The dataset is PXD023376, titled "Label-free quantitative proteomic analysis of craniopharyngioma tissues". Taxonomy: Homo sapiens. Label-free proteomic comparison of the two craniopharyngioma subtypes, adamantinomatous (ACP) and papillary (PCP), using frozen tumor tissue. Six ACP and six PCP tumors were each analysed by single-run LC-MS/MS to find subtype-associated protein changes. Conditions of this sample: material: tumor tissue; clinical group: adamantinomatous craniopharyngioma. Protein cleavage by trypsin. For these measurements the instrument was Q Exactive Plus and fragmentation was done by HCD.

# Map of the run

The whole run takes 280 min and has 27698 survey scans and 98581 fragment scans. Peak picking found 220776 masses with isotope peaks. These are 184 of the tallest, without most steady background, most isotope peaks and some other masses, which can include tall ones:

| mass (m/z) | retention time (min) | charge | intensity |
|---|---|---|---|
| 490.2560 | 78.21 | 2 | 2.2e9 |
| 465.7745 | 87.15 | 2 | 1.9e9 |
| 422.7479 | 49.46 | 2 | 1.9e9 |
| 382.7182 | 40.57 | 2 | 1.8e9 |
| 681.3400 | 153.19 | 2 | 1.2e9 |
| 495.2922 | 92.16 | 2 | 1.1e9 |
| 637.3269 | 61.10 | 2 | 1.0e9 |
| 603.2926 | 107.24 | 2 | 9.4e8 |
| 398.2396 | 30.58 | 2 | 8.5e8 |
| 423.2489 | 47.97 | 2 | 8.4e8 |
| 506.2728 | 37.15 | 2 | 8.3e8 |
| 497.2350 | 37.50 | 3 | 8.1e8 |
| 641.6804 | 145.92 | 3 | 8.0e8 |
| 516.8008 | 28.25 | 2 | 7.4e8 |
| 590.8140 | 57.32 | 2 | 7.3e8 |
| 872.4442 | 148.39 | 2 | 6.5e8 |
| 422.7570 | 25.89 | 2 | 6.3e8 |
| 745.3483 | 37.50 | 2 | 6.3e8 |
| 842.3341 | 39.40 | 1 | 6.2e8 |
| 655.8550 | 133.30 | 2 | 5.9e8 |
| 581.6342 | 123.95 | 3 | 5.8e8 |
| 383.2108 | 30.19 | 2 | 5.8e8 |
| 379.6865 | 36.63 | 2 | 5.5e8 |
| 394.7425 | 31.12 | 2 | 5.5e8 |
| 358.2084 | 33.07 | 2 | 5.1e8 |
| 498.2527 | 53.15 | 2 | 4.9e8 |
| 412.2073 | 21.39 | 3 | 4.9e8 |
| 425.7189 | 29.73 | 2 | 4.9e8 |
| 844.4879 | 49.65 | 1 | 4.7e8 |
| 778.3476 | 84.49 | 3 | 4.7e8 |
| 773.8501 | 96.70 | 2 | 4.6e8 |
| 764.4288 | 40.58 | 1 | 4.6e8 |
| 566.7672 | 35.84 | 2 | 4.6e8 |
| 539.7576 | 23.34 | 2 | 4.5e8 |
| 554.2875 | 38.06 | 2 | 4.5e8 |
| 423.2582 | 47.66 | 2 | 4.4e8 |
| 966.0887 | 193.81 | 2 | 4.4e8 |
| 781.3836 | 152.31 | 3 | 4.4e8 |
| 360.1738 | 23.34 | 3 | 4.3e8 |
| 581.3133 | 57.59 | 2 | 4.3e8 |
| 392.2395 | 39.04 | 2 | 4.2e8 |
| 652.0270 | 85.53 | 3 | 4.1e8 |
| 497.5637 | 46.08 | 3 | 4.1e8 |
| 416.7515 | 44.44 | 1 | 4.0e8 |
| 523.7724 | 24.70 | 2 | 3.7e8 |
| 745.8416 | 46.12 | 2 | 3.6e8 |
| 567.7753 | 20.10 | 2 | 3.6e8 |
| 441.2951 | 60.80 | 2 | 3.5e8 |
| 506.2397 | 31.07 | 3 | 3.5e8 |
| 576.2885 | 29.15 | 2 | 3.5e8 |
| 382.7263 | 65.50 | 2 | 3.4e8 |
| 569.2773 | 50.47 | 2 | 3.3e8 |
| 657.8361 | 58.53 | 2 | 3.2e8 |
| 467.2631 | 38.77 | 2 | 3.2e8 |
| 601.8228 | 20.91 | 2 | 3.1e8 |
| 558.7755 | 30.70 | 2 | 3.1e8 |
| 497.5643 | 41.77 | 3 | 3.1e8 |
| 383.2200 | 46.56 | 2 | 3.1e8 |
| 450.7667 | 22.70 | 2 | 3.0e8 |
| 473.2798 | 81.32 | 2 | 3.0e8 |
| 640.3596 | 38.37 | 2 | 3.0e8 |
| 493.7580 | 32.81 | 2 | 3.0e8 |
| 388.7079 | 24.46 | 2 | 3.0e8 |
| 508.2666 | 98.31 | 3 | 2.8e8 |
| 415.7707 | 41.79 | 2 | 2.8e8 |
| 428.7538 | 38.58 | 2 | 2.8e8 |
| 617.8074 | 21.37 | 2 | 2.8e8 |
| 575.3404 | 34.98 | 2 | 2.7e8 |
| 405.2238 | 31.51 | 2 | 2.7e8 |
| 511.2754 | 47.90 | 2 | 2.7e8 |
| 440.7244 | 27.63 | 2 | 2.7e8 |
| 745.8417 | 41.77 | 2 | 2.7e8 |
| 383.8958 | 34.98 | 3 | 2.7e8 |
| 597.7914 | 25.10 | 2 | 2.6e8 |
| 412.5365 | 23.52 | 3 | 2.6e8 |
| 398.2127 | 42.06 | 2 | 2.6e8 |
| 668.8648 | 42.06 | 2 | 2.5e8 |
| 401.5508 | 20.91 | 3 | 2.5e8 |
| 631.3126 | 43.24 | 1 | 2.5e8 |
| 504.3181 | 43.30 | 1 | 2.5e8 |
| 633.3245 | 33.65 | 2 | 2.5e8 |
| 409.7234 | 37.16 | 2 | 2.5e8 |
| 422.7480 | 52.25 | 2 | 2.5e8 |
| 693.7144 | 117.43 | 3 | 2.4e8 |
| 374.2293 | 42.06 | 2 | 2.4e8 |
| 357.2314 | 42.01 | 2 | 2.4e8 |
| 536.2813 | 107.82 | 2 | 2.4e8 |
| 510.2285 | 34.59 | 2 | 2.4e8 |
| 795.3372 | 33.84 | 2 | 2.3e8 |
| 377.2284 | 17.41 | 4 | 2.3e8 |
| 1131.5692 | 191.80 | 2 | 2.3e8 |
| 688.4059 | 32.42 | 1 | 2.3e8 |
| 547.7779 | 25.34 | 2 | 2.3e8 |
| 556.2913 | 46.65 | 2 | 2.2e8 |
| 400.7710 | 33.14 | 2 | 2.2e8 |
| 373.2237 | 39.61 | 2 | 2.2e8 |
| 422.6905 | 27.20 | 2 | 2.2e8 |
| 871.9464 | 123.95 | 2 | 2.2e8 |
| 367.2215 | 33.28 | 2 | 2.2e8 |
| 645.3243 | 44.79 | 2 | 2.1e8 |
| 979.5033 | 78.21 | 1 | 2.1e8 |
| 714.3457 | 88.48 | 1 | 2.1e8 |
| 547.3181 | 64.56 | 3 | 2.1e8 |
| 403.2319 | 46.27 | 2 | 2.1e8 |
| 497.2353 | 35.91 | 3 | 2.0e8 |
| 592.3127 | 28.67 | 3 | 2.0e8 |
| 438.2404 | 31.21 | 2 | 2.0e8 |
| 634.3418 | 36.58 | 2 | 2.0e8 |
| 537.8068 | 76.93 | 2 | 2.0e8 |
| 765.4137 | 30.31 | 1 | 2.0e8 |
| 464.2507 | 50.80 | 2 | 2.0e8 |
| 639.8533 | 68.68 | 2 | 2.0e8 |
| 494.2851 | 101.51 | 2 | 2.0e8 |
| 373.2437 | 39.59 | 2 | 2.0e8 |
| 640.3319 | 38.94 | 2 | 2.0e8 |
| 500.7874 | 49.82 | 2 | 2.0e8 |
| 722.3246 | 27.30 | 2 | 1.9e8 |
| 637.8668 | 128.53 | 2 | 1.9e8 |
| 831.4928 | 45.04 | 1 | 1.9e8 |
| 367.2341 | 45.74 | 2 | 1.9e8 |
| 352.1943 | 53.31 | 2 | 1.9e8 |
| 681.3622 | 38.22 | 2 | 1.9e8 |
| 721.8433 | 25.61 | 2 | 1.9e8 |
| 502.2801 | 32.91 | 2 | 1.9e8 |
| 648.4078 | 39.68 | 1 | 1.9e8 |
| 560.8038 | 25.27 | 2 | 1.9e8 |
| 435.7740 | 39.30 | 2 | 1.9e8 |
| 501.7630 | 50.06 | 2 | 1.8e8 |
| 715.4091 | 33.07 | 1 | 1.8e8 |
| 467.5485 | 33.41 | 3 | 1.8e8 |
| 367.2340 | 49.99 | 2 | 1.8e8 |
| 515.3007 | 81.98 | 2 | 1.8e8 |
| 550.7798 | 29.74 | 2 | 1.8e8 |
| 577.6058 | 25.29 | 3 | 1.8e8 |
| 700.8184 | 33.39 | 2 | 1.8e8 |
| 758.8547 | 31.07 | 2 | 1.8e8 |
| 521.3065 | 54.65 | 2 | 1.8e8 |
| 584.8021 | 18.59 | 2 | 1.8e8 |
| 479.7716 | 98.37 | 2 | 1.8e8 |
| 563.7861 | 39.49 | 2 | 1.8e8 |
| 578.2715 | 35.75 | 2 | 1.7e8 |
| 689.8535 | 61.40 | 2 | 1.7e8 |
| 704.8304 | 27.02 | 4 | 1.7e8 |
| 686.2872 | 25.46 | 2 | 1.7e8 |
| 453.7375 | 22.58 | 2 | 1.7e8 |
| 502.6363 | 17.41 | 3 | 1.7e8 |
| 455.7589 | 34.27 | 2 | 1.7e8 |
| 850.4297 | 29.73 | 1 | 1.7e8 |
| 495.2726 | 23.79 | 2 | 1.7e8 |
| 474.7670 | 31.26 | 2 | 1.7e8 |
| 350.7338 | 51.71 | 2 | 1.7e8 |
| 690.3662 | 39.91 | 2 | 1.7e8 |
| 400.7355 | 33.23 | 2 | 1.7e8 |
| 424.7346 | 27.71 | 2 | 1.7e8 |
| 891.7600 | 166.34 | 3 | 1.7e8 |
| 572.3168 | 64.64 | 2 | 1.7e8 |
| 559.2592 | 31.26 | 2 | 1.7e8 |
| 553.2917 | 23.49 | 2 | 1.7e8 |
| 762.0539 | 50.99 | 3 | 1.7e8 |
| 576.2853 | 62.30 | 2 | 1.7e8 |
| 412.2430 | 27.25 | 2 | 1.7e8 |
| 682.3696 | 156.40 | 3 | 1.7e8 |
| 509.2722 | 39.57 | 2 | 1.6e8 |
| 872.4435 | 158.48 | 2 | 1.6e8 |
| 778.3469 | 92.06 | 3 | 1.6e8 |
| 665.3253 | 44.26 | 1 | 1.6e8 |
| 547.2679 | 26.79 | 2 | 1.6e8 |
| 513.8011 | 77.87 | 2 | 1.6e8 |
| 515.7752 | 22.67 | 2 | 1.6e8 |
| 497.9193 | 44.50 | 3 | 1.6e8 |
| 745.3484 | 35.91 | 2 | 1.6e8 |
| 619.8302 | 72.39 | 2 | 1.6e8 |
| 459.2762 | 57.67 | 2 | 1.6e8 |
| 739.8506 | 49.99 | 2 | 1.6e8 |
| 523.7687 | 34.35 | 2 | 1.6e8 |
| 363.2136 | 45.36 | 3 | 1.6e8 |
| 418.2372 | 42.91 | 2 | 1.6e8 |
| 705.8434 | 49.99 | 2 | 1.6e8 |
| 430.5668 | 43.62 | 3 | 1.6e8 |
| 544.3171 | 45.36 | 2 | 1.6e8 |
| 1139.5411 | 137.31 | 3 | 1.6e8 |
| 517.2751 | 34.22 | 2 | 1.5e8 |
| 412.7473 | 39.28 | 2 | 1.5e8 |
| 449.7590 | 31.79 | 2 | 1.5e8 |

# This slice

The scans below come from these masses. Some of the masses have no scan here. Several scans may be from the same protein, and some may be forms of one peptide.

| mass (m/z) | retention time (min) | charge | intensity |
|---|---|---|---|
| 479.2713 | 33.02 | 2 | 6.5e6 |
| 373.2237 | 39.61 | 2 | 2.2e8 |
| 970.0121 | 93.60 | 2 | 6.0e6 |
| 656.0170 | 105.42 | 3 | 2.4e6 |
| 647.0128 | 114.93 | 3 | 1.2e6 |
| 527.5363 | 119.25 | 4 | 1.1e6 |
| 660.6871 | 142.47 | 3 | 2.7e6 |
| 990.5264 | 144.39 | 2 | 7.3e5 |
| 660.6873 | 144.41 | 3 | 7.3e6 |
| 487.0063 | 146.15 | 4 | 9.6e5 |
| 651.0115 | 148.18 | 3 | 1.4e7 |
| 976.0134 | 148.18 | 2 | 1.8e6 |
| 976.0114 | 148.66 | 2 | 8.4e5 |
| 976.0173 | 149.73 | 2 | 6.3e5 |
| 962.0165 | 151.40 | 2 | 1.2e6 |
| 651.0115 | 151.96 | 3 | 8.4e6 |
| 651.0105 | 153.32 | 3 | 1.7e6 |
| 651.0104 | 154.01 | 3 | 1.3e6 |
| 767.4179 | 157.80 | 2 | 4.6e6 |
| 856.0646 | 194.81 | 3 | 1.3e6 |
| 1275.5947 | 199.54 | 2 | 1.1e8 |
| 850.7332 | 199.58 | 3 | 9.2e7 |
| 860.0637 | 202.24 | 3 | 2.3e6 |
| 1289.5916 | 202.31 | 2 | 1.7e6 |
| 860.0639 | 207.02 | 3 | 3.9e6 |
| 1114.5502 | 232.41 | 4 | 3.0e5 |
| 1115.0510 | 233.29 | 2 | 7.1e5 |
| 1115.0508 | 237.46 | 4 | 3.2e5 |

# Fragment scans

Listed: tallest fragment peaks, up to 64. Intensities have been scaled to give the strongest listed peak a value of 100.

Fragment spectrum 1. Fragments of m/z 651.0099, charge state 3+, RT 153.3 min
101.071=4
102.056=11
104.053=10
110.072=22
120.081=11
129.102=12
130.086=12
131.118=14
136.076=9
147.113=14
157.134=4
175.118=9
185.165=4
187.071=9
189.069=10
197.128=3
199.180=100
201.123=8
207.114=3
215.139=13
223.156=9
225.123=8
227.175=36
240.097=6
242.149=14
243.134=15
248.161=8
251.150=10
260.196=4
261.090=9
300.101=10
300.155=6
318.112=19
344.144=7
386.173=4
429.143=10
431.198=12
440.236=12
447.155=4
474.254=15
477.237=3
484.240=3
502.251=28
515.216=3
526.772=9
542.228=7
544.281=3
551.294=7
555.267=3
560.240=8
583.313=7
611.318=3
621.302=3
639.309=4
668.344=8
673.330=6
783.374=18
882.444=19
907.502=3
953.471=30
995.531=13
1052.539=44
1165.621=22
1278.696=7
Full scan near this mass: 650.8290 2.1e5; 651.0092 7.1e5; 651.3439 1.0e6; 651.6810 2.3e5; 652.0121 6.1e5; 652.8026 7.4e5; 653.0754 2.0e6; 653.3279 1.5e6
Suggested sequence: LLEGMELIVSQVHPET(fo)K [20%] / LLEGMELIVS(fo)QVHPETK [15%]
Protein: Prolactin (PRL, P01236), if the peptide is right
Ions assigned, taking the likeliest candidate: 101.071 (imm Q); 102.056 (imm E); 104.053 (imm M); 110.072 (imm H); 129.102 (y1-H2O); 130.086 (y1-NH3); 147.113 (y1); 187.071 (int EG); 189.069 (int GM); 199.180 (a2); 215.139 (int LE-CO); 225.123 (int LE-H2O); 227.175 (b2); 243.134 (int LE); 261.090 (int ME); 300.101 (int EGM-H2O); 300.155 (int LEG); 318.112 (int EGM); 431.198 (int LEGM); 447.155 (int EGME); 477.237 (y8 2+); 484.240 (y4-H2O); 502.251 (y4); 526.772 (y9 2+); 544.281 (b5); 583.313 (y10 2+); 621.302 (y5-H2O); 639.309 (y5); 673.330 (b6); 953.471 (y8); 1052.539 (y9); 1165.621 (y10); 1278.696 (y11)

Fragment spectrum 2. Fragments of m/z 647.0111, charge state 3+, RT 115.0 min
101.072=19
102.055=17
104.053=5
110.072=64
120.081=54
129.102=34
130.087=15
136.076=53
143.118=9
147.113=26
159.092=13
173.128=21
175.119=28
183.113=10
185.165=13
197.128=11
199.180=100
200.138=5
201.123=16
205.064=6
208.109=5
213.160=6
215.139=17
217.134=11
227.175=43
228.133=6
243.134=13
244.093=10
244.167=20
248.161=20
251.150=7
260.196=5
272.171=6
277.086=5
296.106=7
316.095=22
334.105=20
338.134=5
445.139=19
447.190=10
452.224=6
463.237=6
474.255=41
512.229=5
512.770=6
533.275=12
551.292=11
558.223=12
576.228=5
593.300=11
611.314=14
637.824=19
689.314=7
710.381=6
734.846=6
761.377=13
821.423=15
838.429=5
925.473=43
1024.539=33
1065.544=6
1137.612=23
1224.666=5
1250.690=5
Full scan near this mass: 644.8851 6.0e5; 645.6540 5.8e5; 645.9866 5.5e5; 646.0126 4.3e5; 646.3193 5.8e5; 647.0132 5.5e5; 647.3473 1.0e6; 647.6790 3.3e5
Suggested sequence: LLEGM(ox)ELIVSQVHPETK [99%]
Protein: Prolactin (PRL, P01236)
Ions assigned: 101.072 (imm Q); 102.055 (imm E); 104.053 (imm M); 110.072 (imm H); 129.102 (y1-H2O); 130.087 (y1-NH3); 147.113 (y1); 185.165 (int IV-CO); 199.180 (a2); 200.138 (int QV-CO); 205.064 (int GM(ox)); 213.160 (int IV); 215.139 (int LE-CO); 227.175 (b2); 228.133 (int QV); 243.134 (int LE); 248.161 (y2); 277.086 (int M(ox)E); 316.095 (int EGM(ox)-H2O); 334.105 (int EGM(ox)); 447.190 (int LEGM(ox)); 452.224 (int SQVH); 463.237 (y8 2+); 474.255 (y4); 512.770 (y9 2+); 593.300 (y5-H2O); 611.314 (y5); 689.314 (b6); 710.381 (y6); 821.423 (y7-NH3); 838.429 (y7); 925.473 (y8); 1024.539 (y9); 1137.612 (y10); 1250.690 (y11)

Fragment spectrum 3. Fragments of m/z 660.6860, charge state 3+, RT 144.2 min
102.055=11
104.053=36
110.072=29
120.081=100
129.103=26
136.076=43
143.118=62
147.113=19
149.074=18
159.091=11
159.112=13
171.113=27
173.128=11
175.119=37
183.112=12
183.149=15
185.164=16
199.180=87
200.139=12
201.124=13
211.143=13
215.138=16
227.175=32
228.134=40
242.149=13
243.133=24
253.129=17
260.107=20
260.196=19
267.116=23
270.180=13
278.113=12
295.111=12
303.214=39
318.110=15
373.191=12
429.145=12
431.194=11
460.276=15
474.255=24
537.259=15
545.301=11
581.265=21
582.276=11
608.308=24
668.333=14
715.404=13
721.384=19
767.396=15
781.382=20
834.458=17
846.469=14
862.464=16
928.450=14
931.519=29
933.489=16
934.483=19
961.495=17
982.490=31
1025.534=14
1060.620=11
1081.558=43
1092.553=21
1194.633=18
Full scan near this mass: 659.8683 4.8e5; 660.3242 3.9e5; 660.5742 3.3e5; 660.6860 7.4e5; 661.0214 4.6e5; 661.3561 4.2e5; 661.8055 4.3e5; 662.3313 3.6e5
Compared with scan 2, this peptide measures about 41.02 Da heavier. The peaks in common include that scan's b2, y1 and y4.
Suggested sequence: LLEGMELIVSQVH(cam)PETK [90%]
Protein: Prolactin (PRL, P01236)
Ions assigned: 102.055 (imm E); 104.053 (imm M); 110.072 (imm H); 129.103 (y1-H2O); 147.113 (y1); 199.180 (a2); 227.175 (b2); 318.110 (int EGM); 431.194 (int LEGM); 474.255 (y4); 668.333 (y5); 767.396 (y6); 982.490 (y8); 1081.558 (y9); 1194.633 (y10)

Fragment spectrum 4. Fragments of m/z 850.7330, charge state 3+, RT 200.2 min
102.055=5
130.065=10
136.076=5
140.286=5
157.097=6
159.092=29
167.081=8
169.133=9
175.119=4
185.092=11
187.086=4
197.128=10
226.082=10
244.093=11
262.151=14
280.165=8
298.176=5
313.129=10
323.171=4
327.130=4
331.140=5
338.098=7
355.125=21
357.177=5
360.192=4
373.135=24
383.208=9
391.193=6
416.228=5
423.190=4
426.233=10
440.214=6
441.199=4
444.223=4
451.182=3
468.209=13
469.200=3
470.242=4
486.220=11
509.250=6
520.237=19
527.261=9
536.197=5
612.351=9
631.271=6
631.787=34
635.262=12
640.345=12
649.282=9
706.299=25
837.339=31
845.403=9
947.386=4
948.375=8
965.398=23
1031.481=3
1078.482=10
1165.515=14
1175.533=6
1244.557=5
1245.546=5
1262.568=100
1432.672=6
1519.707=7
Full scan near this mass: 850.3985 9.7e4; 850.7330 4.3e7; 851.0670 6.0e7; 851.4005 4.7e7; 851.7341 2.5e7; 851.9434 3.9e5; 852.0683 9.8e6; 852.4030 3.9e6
Suggested sequence: ENEIYPVWSGLPSLQMADEESR [99%]
Protein: Prolactin (PRL, P01236)
Ions assigned: 102.055 (a1); 136.076 (imm Y); 157.097 (int PS-CO); 159.092 (imm W); 167.081 (int PS-H2O); 169.133 (int PV-CO); 175.119 (y1); 185.092 (int PS); 197.128 (int PV); 226.082 (b2-H2O); 244.093 (b2); 262.151 (y2); 280.165 (int LPS-H2O); 298.176 (int LPS); 313.129 (int WSG-H2O); 331.140 (int WSG); 355.125 (b3-H2O); 357.177 (int NEI); 360.192 (int YPV); 373.135 (b3); 383.208 (int PVW); 391.193 (y3); 426.233 (int PSLQ); 444.223 (int WSGL); 468.209 (b4-H2O); 470.242 (int PVWS); 486.220 (b4); 520.237 (y4); 527.261 (int PVWSG); 631.271 (b5-H2O); 631.787 (y11 2+); 635.262 (y5); 640.345 (int PVWSGL); 649.282 (b5); 706.299 (y6); 837.339 (y7); 845.403 (b7); 947.386 (y8-H2O); 948.375 (y8-NH3); 965.398 (y8); 1031.481 (b8); 1078.482 (y9); 1165.515 (y10); 1175.533 (b10); 1244.557 (y11-H2O); 1245.546 (y11-NH3); 1262.568 (y11); 1432.672 (y13); 1519.707 (y14)

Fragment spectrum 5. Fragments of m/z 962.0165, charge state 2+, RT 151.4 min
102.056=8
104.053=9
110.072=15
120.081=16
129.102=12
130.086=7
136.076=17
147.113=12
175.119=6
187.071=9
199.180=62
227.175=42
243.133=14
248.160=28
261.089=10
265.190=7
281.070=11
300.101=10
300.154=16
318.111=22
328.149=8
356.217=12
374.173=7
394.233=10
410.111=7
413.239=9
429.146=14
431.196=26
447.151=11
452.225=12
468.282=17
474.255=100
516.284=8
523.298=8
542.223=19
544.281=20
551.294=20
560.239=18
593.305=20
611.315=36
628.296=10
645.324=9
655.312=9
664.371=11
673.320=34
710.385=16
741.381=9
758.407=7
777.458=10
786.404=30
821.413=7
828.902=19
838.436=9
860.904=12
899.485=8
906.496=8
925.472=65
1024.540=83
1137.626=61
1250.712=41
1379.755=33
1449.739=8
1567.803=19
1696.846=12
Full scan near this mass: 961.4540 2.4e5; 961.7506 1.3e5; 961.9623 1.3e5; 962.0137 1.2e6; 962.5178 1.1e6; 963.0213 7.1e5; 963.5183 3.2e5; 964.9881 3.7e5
Compared with scan 3, this peptide measures about 57.02 Da lighter. Recurring here: scan 3's b2, y1 and y4. Moved by the same mass: scan 3's y5 to 611.315, y6 to 710.385, y8 to 925.472, y9 to 1024.540, y10 to 1137.626.
Suggested sequence: LLEGMELIVSQVHPETK [99%]
Protein: Prolactin (PRL, P01236)
Ions assigned: 102.056 (imm E); 104.053 (imm M); 110.072 (imm H); 129.102 (y1-H2O); 130.086 (y1-NH3); 147.113 (y1); 187.071 (int EG); 199.180 (a2); 227.175 (b2); 243.133 (int LE); 248.160 (y2); 261.089 (int ME); 300.101 (int EGM-H2O); 300.154 (int LEG); 318.111 (int EGM); 328.149 (int PET); 356.217 (b3); 374.173 (int MEL); 413.239 (b4); 431.196 (int LEGM); 447.151 (int EGME); 452.225 (int SQVH); 474.255 (y4); 516.284 (a5); 544.281 (b5); 593.305 (y5-H2O); 611.315 (y5); 645.324 (a6); 655.312 (b6-H2O); 673.320 (b6); 710.385 (y6); 758.407 (a7); 786.404 (b7); 821.413 (y7-NH3); 838.436 (y7); 899.485 (b8); 925.472 (y8); 1024.540 (y9); 1137.626 (y10); 1250.712 (y11); 1379.755 (y12); 1567.803 (y14); 1696.846 (y15)

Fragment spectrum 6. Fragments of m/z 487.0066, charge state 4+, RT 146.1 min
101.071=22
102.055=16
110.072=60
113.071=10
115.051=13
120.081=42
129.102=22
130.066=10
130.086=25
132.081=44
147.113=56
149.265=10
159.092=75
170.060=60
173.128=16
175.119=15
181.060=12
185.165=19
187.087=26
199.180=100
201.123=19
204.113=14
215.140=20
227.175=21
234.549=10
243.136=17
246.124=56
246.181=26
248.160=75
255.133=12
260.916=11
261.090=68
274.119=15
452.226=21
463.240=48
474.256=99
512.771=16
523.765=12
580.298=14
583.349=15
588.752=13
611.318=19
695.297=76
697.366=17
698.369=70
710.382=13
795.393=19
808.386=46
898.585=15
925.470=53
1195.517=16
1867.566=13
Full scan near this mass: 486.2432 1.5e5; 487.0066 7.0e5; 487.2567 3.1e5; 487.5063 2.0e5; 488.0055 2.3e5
Relative to scan 5, this peptide measures about 21.98 Da heavier. The peaks in common include that scan's b2, y1, y2, y4, y5, y6 and y8. Moved by the same mass: that scan's b6 to 695.297, b7 to 808.386.
Suggested sequence: LLEGMELIVSQVHPETK with a sodium ion in place of a proton (+21.982 Da) (unlocalised) [90%]
Protein: Prolactin (PRL, P01236)
Ions assigned: 101.071 (imm Q); 102.055 (imm E); 110.072 (imm H); 129.102 (y1-H2O); 130.086 (y1-NH3); 147.113 (y1); 199.180 (a2); 215.140 (int LE-CO); 227.175 (b2); 243.136 (int LE); 248.160 (y2); 452.226 (int SQVH); 463.240 (y8 2+); 474.256 (y4); 512.771 (y9 2+); 611.318 (y5); 695.297 (b6); 710.382 (y6); 795.393 (y14 2+); 808.386 (b7); 925.470 (y8)

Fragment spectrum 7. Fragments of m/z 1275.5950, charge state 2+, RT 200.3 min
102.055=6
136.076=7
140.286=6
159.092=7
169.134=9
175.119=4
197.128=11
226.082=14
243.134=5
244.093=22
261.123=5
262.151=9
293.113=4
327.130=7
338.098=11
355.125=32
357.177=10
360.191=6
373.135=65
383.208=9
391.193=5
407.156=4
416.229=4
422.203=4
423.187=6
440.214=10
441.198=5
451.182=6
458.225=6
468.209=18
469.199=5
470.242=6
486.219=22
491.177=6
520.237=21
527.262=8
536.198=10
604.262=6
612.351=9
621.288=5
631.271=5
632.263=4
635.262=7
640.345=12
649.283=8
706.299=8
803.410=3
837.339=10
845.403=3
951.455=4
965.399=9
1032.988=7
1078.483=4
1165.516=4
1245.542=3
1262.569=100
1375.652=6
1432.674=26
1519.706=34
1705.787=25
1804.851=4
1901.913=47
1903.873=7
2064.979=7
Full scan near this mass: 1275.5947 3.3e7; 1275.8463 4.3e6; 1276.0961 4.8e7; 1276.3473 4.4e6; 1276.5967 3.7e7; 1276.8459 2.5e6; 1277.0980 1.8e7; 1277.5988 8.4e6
The same neutral mass as scan 4, at another charge and at about the same time. The peaks in common include that scan's y6, y7, y8, y9, y10, y11, y13 and y14.
Suggested sequence: ENEIYPVWSGLPSLQMADEESR [99%]
Protein: Prolactin (PRL, P01236)
Ions assigned: 102.055 (a1); 136.076 (imm Y); 159.092 (imm W); 169.134 (int PV-CO); 175.119 (y1); 197.128 (int PV); 226.082 (b2-H2O); 243.134 (int EI); 244.093 (b2); 261.123 (int YP); 262.151 (y2); 355.125 (b3-H2O); 357.177 (int NEI); 360.191 (int YPV); 373.135 (b3); 383.208 (int PVW); 391.193 (y3); 458.225 (a4); 468.209 (b4-H2O); 470.242 (int PVWS); 486.219 (b4); 520.237 (y4); 527.262 (int PVWSG); 621.288 (a5); 631.271 (b5-H2O); 632.263 (b5-NH3); 635.262 (y5); 640.345 (int PVWSGL); 649.283 (b5); 706.299 (y6); 837.339 (y7); 845.403 (b7); 951.455 (y17 2+); 965.399 (y8); 1032.988 (y18 2+); 1078.483 (y9); 1165.516 (y10); 1245.542 (y11-NH3); 1262.569 (y11); 1375.652 (y12); 1432.674 (y13); 1519.706 (y14); 1705.787 (y15); 1804.851 (y16); 1901.913 (y17); 2064.979 (y18)

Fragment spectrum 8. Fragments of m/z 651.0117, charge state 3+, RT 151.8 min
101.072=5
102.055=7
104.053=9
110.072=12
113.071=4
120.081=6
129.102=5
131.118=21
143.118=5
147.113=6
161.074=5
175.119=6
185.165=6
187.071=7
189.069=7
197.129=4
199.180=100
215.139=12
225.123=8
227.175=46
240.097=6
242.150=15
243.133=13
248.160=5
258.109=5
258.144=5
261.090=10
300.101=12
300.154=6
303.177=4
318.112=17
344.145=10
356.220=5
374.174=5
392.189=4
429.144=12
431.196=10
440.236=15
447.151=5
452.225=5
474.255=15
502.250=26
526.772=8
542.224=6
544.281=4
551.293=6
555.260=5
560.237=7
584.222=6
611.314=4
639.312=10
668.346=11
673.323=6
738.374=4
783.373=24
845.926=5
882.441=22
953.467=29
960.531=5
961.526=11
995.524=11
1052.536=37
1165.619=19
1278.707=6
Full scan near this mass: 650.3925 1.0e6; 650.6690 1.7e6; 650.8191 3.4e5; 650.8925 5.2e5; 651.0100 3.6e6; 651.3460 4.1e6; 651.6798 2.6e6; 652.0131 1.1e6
Suggested sequence: LLEGMELIVSQVHPET(fo)K [40%] / LLEGMELIVS(fo)QVHPETK [35%]
Protein: Prolactin (PRL, P01236), if the peptide is right
Ions assigned, taking the likeliest candidate: 101.072 (imm Q); 102.055 (imm E); 104.053 (imm M); 110.072 (imm H); 129.102 (y1-H2O); 147.113 (y1); 161.074 (int GM-CO); 187.071 (int EG); 189.069 (int GM); 199.180 (a2); 215.139 (int LE-CO); 225.123 (int LE-H2O); 227.175 (b2); 243.133 (int LE); 258.144 (y2-H2O); 261.090 (int ME); 300.101 (int EGM-H2O); 300.154 (int LEG); 318.112 (int EGM); 356.220 (b3); 374.174 (int MEL); 431.196 (int LEGM); 447.151 (int EGME); 452.225 (int SQVH); 502.250 (y4); 526.772 (y9 2+); 544.281 (b5); 639.312 (y5); 673.323 (b6); 738.374 (y6); 953.467 (y8); 1052.536 (y9); 1165.619 (y10); 1278.707 (y11)

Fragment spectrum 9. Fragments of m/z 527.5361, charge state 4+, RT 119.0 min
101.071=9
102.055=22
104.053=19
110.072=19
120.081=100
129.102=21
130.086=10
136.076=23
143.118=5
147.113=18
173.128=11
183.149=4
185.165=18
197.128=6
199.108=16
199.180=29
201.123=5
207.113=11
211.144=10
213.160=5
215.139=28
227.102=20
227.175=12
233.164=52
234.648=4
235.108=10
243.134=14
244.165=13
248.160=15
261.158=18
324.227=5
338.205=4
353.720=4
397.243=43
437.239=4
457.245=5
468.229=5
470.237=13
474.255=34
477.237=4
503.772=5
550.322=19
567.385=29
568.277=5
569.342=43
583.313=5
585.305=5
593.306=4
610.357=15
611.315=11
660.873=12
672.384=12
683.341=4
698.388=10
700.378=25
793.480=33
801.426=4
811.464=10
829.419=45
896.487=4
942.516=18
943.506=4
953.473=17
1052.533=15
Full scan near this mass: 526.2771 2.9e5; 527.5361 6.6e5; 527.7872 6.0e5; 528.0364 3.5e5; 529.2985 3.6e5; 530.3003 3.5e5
Relative to scan 5, this peptide measures about 184.10 Da heavier. Shared peaks include scan 5's y1, y2, y4 and y5.
Suggested sequence: RLLEGMELIVS(fo)QVHPETK [85%]
Protein: Prolactin (PRL, P01236)
Ions assigned: 101.071 (imm Q); 102.055 (imm E); 104.053 (imm M); 110.072 (imm H); 129.102 (y1-H2O); 130.086 (y1-NH3); 147.113 (y1); 248.160 (y2); 468.229 (y8-H2O 2+); 474.255 (y4); 477.237 (y8 2+); 569.342 (b5); 583.313 (y10 2+); 593.306 (y5-H2O); 611.315 (y5); 672.384 (a6); 700.378 (b6); 801.426 (a7); 829.419 (b7); 953.473 (y8); 1052.533 (y9)

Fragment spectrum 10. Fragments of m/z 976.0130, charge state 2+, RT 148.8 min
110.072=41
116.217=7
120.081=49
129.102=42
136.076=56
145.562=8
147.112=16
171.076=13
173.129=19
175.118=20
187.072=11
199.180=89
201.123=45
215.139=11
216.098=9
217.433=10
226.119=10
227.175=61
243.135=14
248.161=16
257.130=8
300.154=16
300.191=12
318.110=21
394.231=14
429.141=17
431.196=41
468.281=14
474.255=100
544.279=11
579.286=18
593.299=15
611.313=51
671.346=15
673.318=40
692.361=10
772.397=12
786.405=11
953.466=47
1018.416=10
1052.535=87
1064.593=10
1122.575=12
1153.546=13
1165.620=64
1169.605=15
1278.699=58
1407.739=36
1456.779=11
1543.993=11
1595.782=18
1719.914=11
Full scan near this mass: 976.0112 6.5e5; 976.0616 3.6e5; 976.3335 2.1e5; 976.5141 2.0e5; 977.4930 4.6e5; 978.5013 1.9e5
Compared with scan 5, the neutral mass is about 27.99 Da heavier. Recurring here: that scan's b2, b5, b6, b7, y1, y2, y4 and y5. Shifted by that mass: scan 5's y8 to 953.466, y9 to 1052.535, y10 to 1165.620, y11 to 1278.699, y12 to 1407.739.
Suggested sequence: LLEGMELIVS(fo)QVHPETK [85%]
Protein: Prolactin (PRL, P01236)
Ions assigned: 110.072 (imm H); 129.102 (y1-H2O); 147.112 (y1); 187.072 (int EG); 199.180 (a2); 215.139 (int LE-CO); 227.175 (b2); 243.135 (int LE); 248.161 (y2); 300.154 (int LEG); 318.110 (int EGM); 431.196 (int LEGM); 474.255 (y4); 544.279 (b5); 593.299 (y5-H2O); 611.313 (y5); 673.318 (b6); 786.405 (b7); 953.466 (y8); 1052.535 (y9); 1165.620 (y10); 1278.699 (y11); 1407.739 (y12)

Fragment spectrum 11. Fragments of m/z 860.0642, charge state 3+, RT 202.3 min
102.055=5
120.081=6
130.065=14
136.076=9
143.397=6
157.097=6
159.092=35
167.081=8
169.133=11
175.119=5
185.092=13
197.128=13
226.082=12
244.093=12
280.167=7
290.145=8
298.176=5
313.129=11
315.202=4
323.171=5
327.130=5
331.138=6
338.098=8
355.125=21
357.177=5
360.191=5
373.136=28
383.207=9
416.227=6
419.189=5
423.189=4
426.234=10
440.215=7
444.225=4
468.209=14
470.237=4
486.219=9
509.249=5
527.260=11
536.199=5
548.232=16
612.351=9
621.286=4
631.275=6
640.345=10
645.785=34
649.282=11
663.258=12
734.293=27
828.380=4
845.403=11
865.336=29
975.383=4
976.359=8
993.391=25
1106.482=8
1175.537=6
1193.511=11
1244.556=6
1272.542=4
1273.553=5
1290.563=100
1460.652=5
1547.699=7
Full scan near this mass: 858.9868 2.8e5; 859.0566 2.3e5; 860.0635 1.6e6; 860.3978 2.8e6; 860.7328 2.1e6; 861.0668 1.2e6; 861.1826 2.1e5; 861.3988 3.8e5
Compared with scan 4, the neutral mass is about 27.99 Da heavier. Shared peaks include scan 4's b2, b3, b4, b5, b7, b10 and y1. Shifted by that mass: scan 4's y2 to 290.145, y3 to 419.189, y4 to 548.232, y5 to 663.258, y6 to 734.293.
Suggested sequence: ENEIYPVWSGLPSLQMADEES(fo)R [90%]
Protein: Prolactin (PRL, P01236)
Ions assigned: 102.055 (a1); 136.076 (imm Y); 157.097 (int PS-CO); 159.092 (imm W); 167.081 (int PS-H2O); 169.133 (int PV-CO); 175.119 (y1); 185.092 (int PS); 197.128 (int PV); 226.082 (b2-H2O); 244.093 (b2); 280.167 (int LPS-H2O); 290.145 (y2); 298.176 (int LPS); 313.129 (int WSG-H2O); 331.138 (int WSG); 355.125 (b3-H2O); 357.177 (int NEI); 360.191 (int YPV); 373.136 (b3); 383.207 (int PVW); 419.189 (y3); 426.234 (int PSLQ); 444.225 (int WSGL); 468.209 (b4-H2O); 470.237 (int PVWS); 486.219 (b4); 527.260 (int PVWSG); 548.232 (y4); 621.286 (a5); 631.275 (b5-H2O); 640.345 (int PVWSGL); 645.785 (y11 2+); 649.282 (b5); 663.258 (y5); 734.293 (y6); 828.380 (b7-NH3); 845.403 (b7); 865.336 (y7); 975.383 (y8-H2O); 976.359 (y8-NH3); 993.391 (y8); 1106.482 (y9); 1175.537 (b10); 1193.511 (y10); 1272.542 (y11-H2O); 1273.553 (y11-H2O iso1); 1290.563 (y11); 1547.699 (y14)

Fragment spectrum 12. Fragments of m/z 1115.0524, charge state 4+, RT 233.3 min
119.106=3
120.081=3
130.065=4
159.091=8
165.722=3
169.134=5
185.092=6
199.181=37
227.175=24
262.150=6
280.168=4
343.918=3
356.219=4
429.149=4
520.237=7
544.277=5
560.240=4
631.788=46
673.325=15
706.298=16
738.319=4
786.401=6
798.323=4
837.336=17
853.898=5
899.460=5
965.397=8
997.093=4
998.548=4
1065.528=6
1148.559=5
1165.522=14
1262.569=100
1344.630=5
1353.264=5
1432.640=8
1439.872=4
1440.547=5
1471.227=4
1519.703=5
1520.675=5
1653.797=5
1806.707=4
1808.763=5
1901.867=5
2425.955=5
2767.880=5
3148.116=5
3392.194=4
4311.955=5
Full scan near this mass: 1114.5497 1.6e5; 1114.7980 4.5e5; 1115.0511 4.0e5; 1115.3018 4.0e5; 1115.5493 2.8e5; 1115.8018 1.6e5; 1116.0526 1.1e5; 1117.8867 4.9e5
Suggested sequence: LLEGMELIVSQVHPETKENEIYPVWSGLPSLQMADEESR isolated at M+3 [60%] / LLEGMELIVSQVHPETKEN(deam)EIYPVWSGLPSLQMADEESR isolated at M+2 [25%] / LLEGMELIVSQ(deam)VHPETKENEIYPVWSGLPSLQMADEESR isolated at M+2 [5%]
Protein: Prolactin (PRL, P01236)
Ions assigned, taking the likeliest candidate: 159.091 (imm W); 185.092 (int PS); 199.181 (a2); 227.175 (b2); 262.150 (y2); 356.219 (b3); 520.237 (y4); 544.277 (b5); 631.788 (y11 2+); 673.325 (b6); 706.298 (y6); 786.401 (b7); 837.336 (y7); 965.397 (y8); 998.548 (b9); 1065.528 (b19-H2O 2+); 1165.522 (y10); 1262.569 (y11); 1519.703 (y14)

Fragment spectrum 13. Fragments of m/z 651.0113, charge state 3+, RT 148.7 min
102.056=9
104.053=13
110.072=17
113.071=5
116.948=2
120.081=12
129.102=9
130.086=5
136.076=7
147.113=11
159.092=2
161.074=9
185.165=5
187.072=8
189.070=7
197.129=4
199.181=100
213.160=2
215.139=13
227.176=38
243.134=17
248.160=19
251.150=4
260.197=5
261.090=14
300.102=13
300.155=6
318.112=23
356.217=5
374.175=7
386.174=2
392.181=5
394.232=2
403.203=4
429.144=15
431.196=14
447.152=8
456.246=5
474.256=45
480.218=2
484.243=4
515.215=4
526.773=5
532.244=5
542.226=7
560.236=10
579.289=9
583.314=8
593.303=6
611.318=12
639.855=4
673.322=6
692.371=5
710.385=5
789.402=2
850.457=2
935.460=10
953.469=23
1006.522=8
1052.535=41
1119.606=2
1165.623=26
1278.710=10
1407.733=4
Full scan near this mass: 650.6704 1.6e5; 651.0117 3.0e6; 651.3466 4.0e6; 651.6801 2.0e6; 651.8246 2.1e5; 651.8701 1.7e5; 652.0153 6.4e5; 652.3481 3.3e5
Same neutral mass as scan 10, at another charge and at about the same time. Recurring here: scan 10's y2, y4, y5, y8, y9, y10, y11 and y12.
Suggested sequence: LLEGMELIVS(fo)QVHPETK [90%]
Protein: Prolactin (PRL, P01236)
Ions assigned: 102.056 (imm E); 104.053 (imm M); 110.072 (imm H); 129.102 (y1-H2O); 130.086 (y1-NH3); 147.113 (y1); 161.074 (int GM-CO); 185.165 (int IV-CO); 187.072 (int EG); 189.070 (int GM); 199.181 (a2); 213.160 (int IV); 215.139 (int LE-CO); 227.176 (b2); 243.134 (int LE); 248.160 (y2); 261.090 (int ME); 300.102 (int EGM-H2O); 300.155 (int LEG); 318.112 (int EGM); 356.217 (b3); 374.175 (int MEL); 431.196 (int LEGM); 447.152 (int EGME); 456.246 (y4-H2O); 474.256 (y4); 480.218 (int S(fo)QVH); 526.773 (y9 2+); 583.314 (y10 2+); 593.303 (y5-H2O); 611.318 (y5); 639.855 (y11 2+); 673.322 (b6); 692.371 (y6-H2O); 710.385 (y6); 789.402 (y14-H2O 2+); 935.460 (y8-H2O); 953.469 (y8); 1052.535 (y9); 1165.623 (y10); 1278.710 (y11); 1407.733 (y12)

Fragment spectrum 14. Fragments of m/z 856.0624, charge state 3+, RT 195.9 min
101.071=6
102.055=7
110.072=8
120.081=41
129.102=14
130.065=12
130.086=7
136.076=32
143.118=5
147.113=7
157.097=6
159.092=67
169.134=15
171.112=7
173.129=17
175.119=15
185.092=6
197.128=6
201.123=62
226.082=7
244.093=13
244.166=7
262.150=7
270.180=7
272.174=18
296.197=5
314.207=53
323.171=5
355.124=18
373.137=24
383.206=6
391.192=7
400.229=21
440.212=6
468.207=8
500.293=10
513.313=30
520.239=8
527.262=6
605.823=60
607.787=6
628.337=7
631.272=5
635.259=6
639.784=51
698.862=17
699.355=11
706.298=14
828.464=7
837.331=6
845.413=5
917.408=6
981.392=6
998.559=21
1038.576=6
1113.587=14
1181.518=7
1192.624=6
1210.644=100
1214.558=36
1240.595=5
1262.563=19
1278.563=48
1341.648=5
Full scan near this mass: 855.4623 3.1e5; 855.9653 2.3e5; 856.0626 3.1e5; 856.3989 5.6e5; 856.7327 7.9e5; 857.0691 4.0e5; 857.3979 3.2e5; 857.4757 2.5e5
Compared with scan 4, the neutral mass is about 15.99 Da heavier. Shared peaks include scan 4's b3, b7, y1, y2, y3, y4, y5 and y6. Shifted by that mass, divided by the ion's charge: that scan's y8 to 981.392, y10 to 1181.518, y11 to 1278.563, y11 2+ to 639.784.
Suggested sequence: ENEIYPVWSGLPSLQM(ox)ADEESR [99%]
Protein: Prolactin (PRL, P01236)
Ions assigned: 101.071 (imm Q); 102.055 (a1); 136.076 (imm Y); 159.092 (imm W); 175.119 (y1); 226.082 (b2-H2O); 244.093 (b2); 262.150 (y2); 355.124 (b3-H2O); 373.137 (b3); 383.206 (int PVW); 391.192 (y3); 468.207 (b4-H2O); 520.239 (y4); 527.262 (int PVWSG); 607.787 (y11-CH4SO 2+); 631.272 (b5-H2O); 635.259 (y5); 639.784 (y11 2+); 706.298 (y6); 845.413 (b7); 981.392 (y8); 1181.518 (y10); 1214.558 (y11-CH4SO); 1278.563 (y11)

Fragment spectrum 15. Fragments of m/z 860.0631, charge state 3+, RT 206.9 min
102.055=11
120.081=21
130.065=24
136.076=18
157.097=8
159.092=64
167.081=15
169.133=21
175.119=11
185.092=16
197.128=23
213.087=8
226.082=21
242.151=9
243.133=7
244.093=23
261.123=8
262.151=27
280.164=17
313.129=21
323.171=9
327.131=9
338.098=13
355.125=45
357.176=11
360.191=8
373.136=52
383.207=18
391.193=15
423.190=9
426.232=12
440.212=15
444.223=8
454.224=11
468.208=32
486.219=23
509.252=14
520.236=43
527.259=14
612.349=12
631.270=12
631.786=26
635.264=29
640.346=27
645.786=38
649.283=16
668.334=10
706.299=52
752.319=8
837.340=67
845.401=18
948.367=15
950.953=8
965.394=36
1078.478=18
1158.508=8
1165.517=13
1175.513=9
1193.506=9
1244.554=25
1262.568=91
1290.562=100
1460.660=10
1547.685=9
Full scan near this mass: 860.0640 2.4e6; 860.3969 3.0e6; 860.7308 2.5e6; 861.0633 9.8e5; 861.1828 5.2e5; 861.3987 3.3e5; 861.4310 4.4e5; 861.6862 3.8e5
Same precursor as scan 11, but 5 min later. A modification may sit on another residue here, which would move the fragments between the two sites. Recurring here: that scan's b4, b5, b7, y1, y10, y11, y11 2+ and y14.
Suggested sequence: ENEIYPVWSGLPS(fo)LQMADEESR [65%] / ENEIYPVWS(fo)GLPSLQMADEESR [15%]
Protein: Prolactin (PRL, P01236), if the peptide is right
Ions assigned, taking the likeliest candidate: 102.055 (a1); 136.076 (imm Y); 159.092 (imm W); 169.133 (int PV-CO); 175.119 (y1); 185.092 (int PS(fo)-CO); 197.128 (int PV); 213.087 (int PS(fo)); 226.082 (b2-H2O); 242.151 (int LQ); 243.133 (int EI); 244.093 (b2); 261.123 (int YP); 262.151 (y2); 355.125 (b3-H2O); 357.176 (int NEI); 360.191 (int YPV); 373.136 (b3); 383.207 (int PVW); 391.193 (y3); 444.223 (int WSGL); 468.208 (b4-H2O); 486.219 (b4); 520.236 (y4); 527.259 (int PVWSG); 631.270 (b5-H2O); 635.264 (y5); 640.346 (int PVWSGL); 645.786 (y11 2+); 649.283 (b5); 706.299 (y6); 837.340 (y7); 845.401 (b7); 948.367 (y8-NH3); 965.394 (y8); 1078.478 (y9); 1158.508 (b10-NH3); 1193.506 (y10); 1290.562 (y11); 1460.660 (y13); 1547.685 (y14)

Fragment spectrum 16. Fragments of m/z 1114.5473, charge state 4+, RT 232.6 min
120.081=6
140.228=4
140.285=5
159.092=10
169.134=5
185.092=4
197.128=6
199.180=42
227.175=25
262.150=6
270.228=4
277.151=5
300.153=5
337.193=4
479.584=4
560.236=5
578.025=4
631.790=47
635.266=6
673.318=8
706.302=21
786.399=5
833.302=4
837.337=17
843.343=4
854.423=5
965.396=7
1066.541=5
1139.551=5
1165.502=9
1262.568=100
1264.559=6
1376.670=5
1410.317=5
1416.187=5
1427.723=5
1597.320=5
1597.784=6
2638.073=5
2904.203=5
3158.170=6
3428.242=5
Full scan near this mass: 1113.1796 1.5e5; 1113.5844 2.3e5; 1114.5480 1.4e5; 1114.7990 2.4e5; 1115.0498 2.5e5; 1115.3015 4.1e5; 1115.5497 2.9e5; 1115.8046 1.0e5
Compared with scan 4, this peptide measures about 1904.98 Da heavier. Shared peaks include that scan's y2, y5, y6, y7, y8, y10, y11 and y11 2+.
Suggested sequence: LLEGMELIVSQVHPETKEN(deam)EIYPVWSGLPSLQMADEESR [65%] / LLEGMELIVSQ(deam)VHPETKENEIYPVWSGLPSLQMADEESR [15%]
Protein: Prolactin (PRL, P01236), if the peptide is right
Ions assigned, taking the likeliest candidate: 159.092 (imm W); 169.134 (int PV-CO); 185.092 (int PS); 197.128 (int PV); 199.180 (a2); 227.175 (b2); 262.150 (y2); 300.153 (int LEG); 631.790 (y11 2+); 635.266 (y5); 673.318 (b6); 706.302 (y6); 786.399 (b7); 837.337 (y7); 965.396 (y8); 1066.541 (b19-NH3 2+); 1139.551 (b20 2+); 1165.502 (y10); 1262.568 (y11); 1410.317 (y37 3+); 1597.320 (b28 2+)

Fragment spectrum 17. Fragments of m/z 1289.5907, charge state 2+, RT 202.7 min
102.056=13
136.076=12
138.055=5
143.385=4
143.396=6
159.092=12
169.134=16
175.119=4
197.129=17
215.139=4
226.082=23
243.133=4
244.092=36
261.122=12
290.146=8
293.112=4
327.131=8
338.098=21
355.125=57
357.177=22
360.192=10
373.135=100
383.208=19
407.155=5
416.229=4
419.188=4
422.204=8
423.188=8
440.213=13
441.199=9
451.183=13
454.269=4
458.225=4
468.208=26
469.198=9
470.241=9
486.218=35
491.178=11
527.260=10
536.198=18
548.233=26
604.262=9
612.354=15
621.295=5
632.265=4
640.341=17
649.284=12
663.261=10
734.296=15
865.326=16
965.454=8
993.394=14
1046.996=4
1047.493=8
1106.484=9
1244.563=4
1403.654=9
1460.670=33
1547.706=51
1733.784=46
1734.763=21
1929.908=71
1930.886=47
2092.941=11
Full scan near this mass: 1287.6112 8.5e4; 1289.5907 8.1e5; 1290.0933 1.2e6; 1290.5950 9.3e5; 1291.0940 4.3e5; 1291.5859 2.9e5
The same neutral mass as scan 11, in a different charge state and at about the same time. The peaks in common include scan 11's y3, y4, y5, y6, y7, y8, y9 and y14.
Suggested sequence: ENEIYPVWSGLPSLQMADEES(fo)R [90%]
Protein: Prolactin (PRL, P01236)
Ions assigned: 102.056 (a1); 136.076 (imm Y); 159.092 (imm W); 169.134 (int PV-CO); 175.119 (y1); 197.129 (int PV); 215.139 (int EI-CO); 226.082 (b2-H2O); 243.133 (int EI); 244.092 (b2); 261.122 (int YP); 290.146 (y2); 355.125 (b3-H2O); 357.177 (int NEI); 360.192 (int YPV); 373.135 (b3); 383.208 (int PVW); 419.188 (y3); 458.225 (a4); 468.208 (b4-H2O); 469.198 (b4-NH3); 470.241 (int PVWS); 486.218 (b4); 527.260 (int PVWSG); 548.233 (y4); 632.265 (b5-NH3); 649.284 (b5); 663.261 (y5); 734.296 (y6); 865.326 (y7); 965.454 (y17 2+); 993.394 (y8); 1046.996 (y18 2+); 1047.493 (y18 2+ iso1); 1106.484 (y9); 1403.654 (y12); 1460.670 (y13); 1547.706 (y14); 1733.784 (y15); 1929.908 (y17); 2092.941 (y18)

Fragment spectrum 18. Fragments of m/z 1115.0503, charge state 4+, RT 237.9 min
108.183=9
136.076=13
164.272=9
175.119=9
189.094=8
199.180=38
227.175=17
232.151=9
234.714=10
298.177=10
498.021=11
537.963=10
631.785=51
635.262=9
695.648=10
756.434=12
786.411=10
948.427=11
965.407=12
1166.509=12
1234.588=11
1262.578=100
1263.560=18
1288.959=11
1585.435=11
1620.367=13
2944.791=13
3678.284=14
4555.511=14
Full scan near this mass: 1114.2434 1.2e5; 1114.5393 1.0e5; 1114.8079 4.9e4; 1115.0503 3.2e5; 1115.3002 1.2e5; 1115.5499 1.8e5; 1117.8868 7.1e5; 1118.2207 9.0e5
Suggested sequence: LLEGMELIVSQVHPETKEN(deam)EIYPVWSGLPSLQMADEESR isolated at M+2 [30%] / LLEGMELIVSQVHPETKENEIYPVWSGLPSLQMADEESR isolated at M+3 [20%] / LLEGMELIVSQ(deam)VHPETKENEIYPVWSGLPSLQMADEESR isolated at M+2 [10%]
Protein: Prolactin (PRL, P01236), if the peptide is right
Ions assigned, taking the likeliest candidate: 136.076 (imm Y); 175.119 (y1); 199.180 (a2); 227.175 (b2); 298.177 (int LPS); 631.785 (y11 2+); 635.262 (y5); 786.411 (b7); 965.407 (y8); 1262.578 (y11)

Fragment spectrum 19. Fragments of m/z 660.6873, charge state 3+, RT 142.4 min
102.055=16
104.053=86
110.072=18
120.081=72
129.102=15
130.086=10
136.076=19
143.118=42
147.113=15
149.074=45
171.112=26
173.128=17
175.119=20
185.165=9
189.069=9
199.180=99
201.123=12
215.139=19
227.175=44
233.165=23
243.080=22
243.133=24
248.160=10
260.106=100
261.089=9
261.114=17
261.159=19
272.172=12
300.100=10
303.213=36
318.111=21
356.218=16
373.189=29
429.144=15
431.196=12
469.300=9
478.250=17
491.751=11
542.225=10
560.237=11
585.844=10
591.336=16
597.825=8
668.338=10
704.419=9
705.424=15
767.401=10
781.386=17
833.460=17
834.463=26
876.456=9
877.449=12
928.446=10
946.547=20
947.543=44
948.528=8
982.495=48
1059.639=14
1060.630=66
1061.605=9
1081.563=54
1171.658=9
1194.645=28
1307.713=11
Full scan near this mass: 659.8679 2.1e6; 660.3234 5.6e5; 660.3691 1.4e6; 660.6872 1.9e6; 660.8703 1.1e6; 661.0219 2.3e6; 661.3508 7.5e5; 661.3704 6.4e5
The same precursor as scan 3, but 2 min earlier. Recurring here: that scan's b2, y1, y5, y6, y8, y9 and y10.
Suggested sequence: LLEGMELIVSQVH(cam)PETK [70%]
Protein: Prolactin (PRL, P01236), if the peptide is right
Ions assigned: 102.055 (imm E); 104.053 (imm M); 110.072 (imm H); 129.102 (y1-H2O); 130.086 (y1-NH3); 147.113 (y1); 199.180 (a2); 227.175 (b2); 248.160 (y2); 300.100 (int EGM-H2O); 318.111 (int EGM); 356.218 (b3); 431.196 (int LEGM); 491.751 (y8 2+); 597.825 (y10 2+); 668.338 (y5); 767.401 (y6); 877.449 (y15 2+); 982.495 (y8); 1081.563 (y9); 1194.645 (y10)

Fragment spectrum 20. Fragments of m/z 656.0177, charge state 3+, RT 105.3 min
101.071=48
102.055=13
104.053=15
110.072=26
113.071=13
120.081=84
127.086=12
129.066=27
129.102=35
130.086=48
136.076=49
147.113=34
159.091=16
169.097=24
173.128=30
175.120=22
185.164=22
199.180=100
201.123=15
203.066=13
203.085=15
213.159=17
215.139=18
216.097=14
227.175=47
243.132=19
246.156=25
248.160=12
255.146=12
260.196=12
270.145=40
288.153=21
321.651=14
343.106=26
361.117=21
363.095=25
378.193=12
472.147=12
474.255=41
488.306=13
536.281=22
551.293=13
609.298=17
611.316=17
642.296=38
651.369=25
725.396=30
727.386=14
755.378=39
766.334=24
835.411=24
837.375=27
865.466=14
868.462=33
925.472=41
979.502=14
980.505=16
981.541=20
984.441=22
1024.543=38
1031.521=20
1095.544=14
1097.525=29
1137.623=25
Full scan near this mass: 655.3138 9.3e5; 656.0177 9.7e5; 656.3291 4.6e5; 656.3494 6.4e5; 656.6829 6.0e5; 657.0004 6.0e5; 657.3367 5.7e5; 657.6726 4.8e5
Suggested sequence: no reliable match

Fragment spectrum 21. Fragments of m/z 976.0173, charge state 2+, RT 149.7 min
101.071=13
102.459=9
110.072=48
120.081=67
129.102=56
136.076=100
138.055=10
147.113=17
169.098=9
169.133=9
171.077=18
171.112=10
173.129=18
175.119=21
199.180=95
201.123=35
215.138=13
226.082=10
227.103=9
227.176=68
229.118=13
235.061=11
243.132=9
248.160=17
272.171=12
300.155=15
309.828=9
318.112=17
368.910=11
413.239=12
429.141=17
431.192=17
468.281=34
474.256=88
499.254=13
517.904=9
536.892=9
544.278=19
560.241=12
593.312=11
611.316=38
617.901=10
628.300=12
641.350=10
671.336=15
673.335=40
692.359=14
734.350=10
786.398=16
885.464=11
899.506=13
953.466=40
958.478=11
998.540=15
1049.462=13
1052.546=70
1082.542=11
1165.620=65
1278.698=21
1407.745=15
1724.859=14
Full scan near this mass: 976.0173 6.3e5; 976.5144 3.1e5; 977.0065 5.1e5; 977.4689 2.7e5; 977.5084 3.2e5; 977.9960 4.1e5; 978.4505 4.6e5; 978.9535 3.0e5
The same neutral mass as scan 13, in a different charge state. Recurring here: scan 13's y2, y4, y5, y8, y9, y10, y11 and y12.
Suggested sequence: LLEGMELIVS(fo)QVHPETK [85%]
Protein: Prolactin (PRL, P01236)
Ions assigned: 101.071 (imm Q); 110.072 (imm H); 129.102 (y1-H2O); 147.113 (y1); 199.180 (a2); 215.138 (int LE-CO); 227.103 (int PE); 227.176 (b2); 243.132 (int LE); 248.160 (y2); 300.155 (int LEG); 318.112 (int EGM); 413.239 (b4); 431.192 (int LEGM); 474.256 (y4); 544.278 (b5); 593.312 (y5-H2O); 611.316 (y5); 786.398 (b7); 953.466 (y8); 1052.546 (y9); 1165.620 (y10); 1278.698 (y11); 1407.745 (y12); 1724.859 (y15)

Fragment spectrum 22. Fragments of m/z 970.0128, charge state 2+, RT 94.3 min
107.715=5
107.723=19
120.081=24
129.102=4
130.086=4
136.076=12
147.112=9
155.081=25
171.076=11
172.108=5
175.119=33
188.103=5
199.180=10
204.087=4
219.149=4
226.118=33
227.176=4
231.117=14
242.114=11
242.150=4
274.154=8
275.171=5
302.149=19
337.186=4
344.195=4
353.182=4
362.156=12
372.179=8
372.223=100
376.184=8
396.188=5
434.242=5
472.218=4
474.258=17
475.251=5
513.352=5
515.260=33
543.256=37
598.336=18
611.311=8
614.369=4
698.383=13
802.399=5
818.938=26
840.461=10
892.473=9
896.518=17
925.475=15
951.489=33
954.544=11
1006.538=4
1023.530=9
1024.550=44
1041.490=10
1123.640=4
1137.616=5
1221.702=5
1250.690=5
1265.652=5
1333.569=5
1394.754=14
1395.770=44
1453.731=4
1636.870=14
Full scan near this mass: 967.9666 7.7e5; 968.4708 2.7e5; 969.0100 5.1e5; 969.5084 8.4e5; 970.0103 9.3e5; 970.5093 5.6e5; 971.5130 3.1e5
The same neutral mass as scan 2, at another charge, but 21 min earlier. Recurring here: scan 2's b2, y1, y4, y5, y8, y9, y10 and y11.
Suggested sequence: LLEGM(ox)ELIVSQVHPETK [99%]
Protein: Prolactin (PRL, P01236)
Ions assigned: 129.102 (y1-H2O); 130.086 (y1-NH3); 147.112 (y1); 199.180 (a2); 227.176 (b2); 474.258 (y4); 611.311 (y5); 802.399 (b7); 925.475 (y8); 1006.538 (y9-H2O); 1024.550 (y9); 1137.616 (y10); 1250.690 (y11)

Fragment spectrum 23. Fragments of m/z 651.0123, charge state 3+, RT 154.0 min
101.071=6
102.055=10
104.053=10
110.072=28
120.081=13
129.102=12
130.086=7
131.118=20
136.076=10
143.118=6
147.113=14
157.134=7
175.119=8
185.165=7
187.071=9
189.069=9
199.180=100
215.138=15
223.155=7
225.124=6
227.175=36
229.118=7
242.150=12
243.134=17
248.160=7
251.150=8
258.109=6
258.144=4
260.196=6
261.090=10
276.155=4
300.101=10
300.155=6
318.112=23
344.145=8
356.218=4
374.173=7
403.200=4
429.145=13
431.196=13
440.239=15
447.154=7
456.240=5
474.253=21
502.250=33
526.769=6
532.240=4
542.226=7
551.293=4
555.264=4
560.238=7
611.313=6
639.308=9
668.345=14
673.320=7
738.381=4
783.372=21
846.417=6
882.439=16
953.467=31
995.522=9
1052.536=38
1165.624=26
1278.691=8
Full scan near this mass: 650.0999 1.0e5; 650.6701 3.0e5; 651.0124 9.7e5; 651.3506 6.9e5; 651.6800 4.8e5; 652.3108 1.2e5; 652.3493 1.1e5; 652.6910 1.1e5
Same precursor as scan 13, but 5 min later. A modification may sit on another residue here, which would move the fragments between the two sites. Shared peaks include that scan's b2, b3, b6, y1, y8, y9, y9 2+ and y10.
Suggested sequence: LLEGMELIVSQVHPET(fo)K [75%] / LLEGMELIVS(fo)QVHPETK [10%]
Protein: Prolactin (PRL, P01236)
Ions assigned, taking the likeliest candidate: 101.071 (imm Q); 102.055 (imm E); 104.053 (imm M); 110.072 (imm H); 129.102 (y1-H2O); 130.086 (y1-NH3); 147.113 (y1); 187.071 (int EG); 189.069 (int GM); 199.180 (a2); 215.138 (int LE-CO); 225.124 (int LE-H2O); 227.175 (b2); 243.134 (int LE); 258.144 (y2-H2O); 261.090 (int ME); 276.155 (y2); 300.101 (int EGM-H2O); 300.155 (int LEG); 318.112 (int EGM); 356.218 (b3); 374.173 (int MEL); 431.196 (int LEGM); 447.154 (int EGME); 502.250 (y4); 526.769 (y9 2+); 639.308 (y5); 673.320 (b6); 738.381 (y6); 953.467 (y8); 1052.536 (y9); 1165.624 (y10)

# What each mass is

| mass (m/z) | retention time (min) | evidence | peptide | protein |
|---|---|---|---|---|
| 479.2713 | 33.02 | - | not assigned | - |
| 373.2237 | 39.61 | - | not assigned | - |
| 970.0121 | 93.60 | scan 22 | LLEGM(ox)ELIVSQVHPETK | PRL |
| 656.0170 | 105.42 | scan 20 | not assigned | - |
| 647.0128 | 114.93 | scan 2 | LLEGM(ox)ELIVSQVHPETK | PRL |
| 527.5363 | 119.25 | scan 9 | RLLEGMELIVS(fo)QVHPETK | PRL |
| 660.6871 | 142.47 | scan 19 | LLEGMELIVSQVH(cam)PETK (uncertain) | PRL, if the peptide is right |
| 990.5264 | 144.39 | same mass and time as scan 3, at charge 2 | LLEGMELIVSQVH(cam)PETK | PRL |
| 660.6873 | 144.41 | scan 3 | LLEGMELIVSQVH(cam)PETK | PRL |
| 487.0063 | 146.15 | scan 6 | LLEGMELIVSQVHPETK + a sodium ion in place of a proton (+21.982 Da) (site open) | PRL |
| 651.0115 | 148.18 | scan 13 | LLEGMELIVS(fo)QVHPETK | PRL |
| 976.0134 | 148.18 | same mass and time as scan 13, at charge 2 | LLEGMELIVS(fo)QVHPETK | PRL |
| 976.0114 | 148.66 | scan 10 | LLEGMELIVS(fo)QVHPETK | PRL |
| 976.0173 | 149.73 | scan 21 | LLEGMELIVS(fo)QVHPETK | PRL |
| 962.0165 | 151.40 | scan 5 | LLEGMELIVSQVHPETK | PRL |
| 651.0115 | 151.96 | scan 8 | LLEGMELIVSQVHPET(fo)K (only a guess) | PRL, if the peptide is right |
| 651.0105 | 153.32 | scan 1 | LLEGMELIVSQVHPET(fo)K (only a guess) | PRL, if the peptide is right |
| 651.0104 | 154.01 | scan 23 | LLEGMELIVSQVHPET(fo)K (site uncertain) | PRL |
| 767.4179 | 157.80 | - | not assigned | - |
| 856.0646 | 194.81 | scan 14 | ENEIYPVWSGLPSLQM(ox)ADEESR | PRL |
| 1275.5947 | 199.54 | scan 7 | ENEIYPVWSGLPSLQMADEESR | PRL |
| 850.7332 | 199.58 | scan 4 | ENEIYPVWSGLPSLQMADEESR | PRL |
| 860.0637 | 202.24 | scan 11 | ENEIYPVWSGLPSLQMADEES(fo)R | PRL |
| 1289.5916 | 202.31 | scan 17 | ENEIYPVWSGLPSLQMADEES(fo)R | PRL |
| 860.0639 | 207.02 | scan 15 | ENEIYPVWSGLPS(fo)LQMADEESR (uncertain) | PRL, if the peptide is right |
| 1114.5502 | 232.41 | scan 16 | LLEGMELIVSQVHPETKEN(deam)EIYPVWSGLPSLQMADEESR (uncertain) | PRL, if the peptide is right |
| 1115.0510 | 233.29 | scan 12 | LLEGMELIVSQVHPETKENEIYPVWSGLPSLQMADEESR isolated at M+3 (uncertain) | PRL |
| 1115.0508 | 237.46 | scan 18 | LLEGMELIVSQVHPETKEN(deam)EIYPVWSGLPSLQMADEESR isolated at M+2 (only a guess) | PRL, if the peptide is right |

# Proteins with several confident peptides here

- Scans 2, 3, 4, 5, 6, 7, 9, 10, 11, 12, 13, 14, 17, 21, 22 and 23: 4 peptides of Prolactin (PRL, P01236). These scans cover residues 153-192 of its 227 residues. Scans 1, 8, 15, 16, 18 and 19 may belong here too.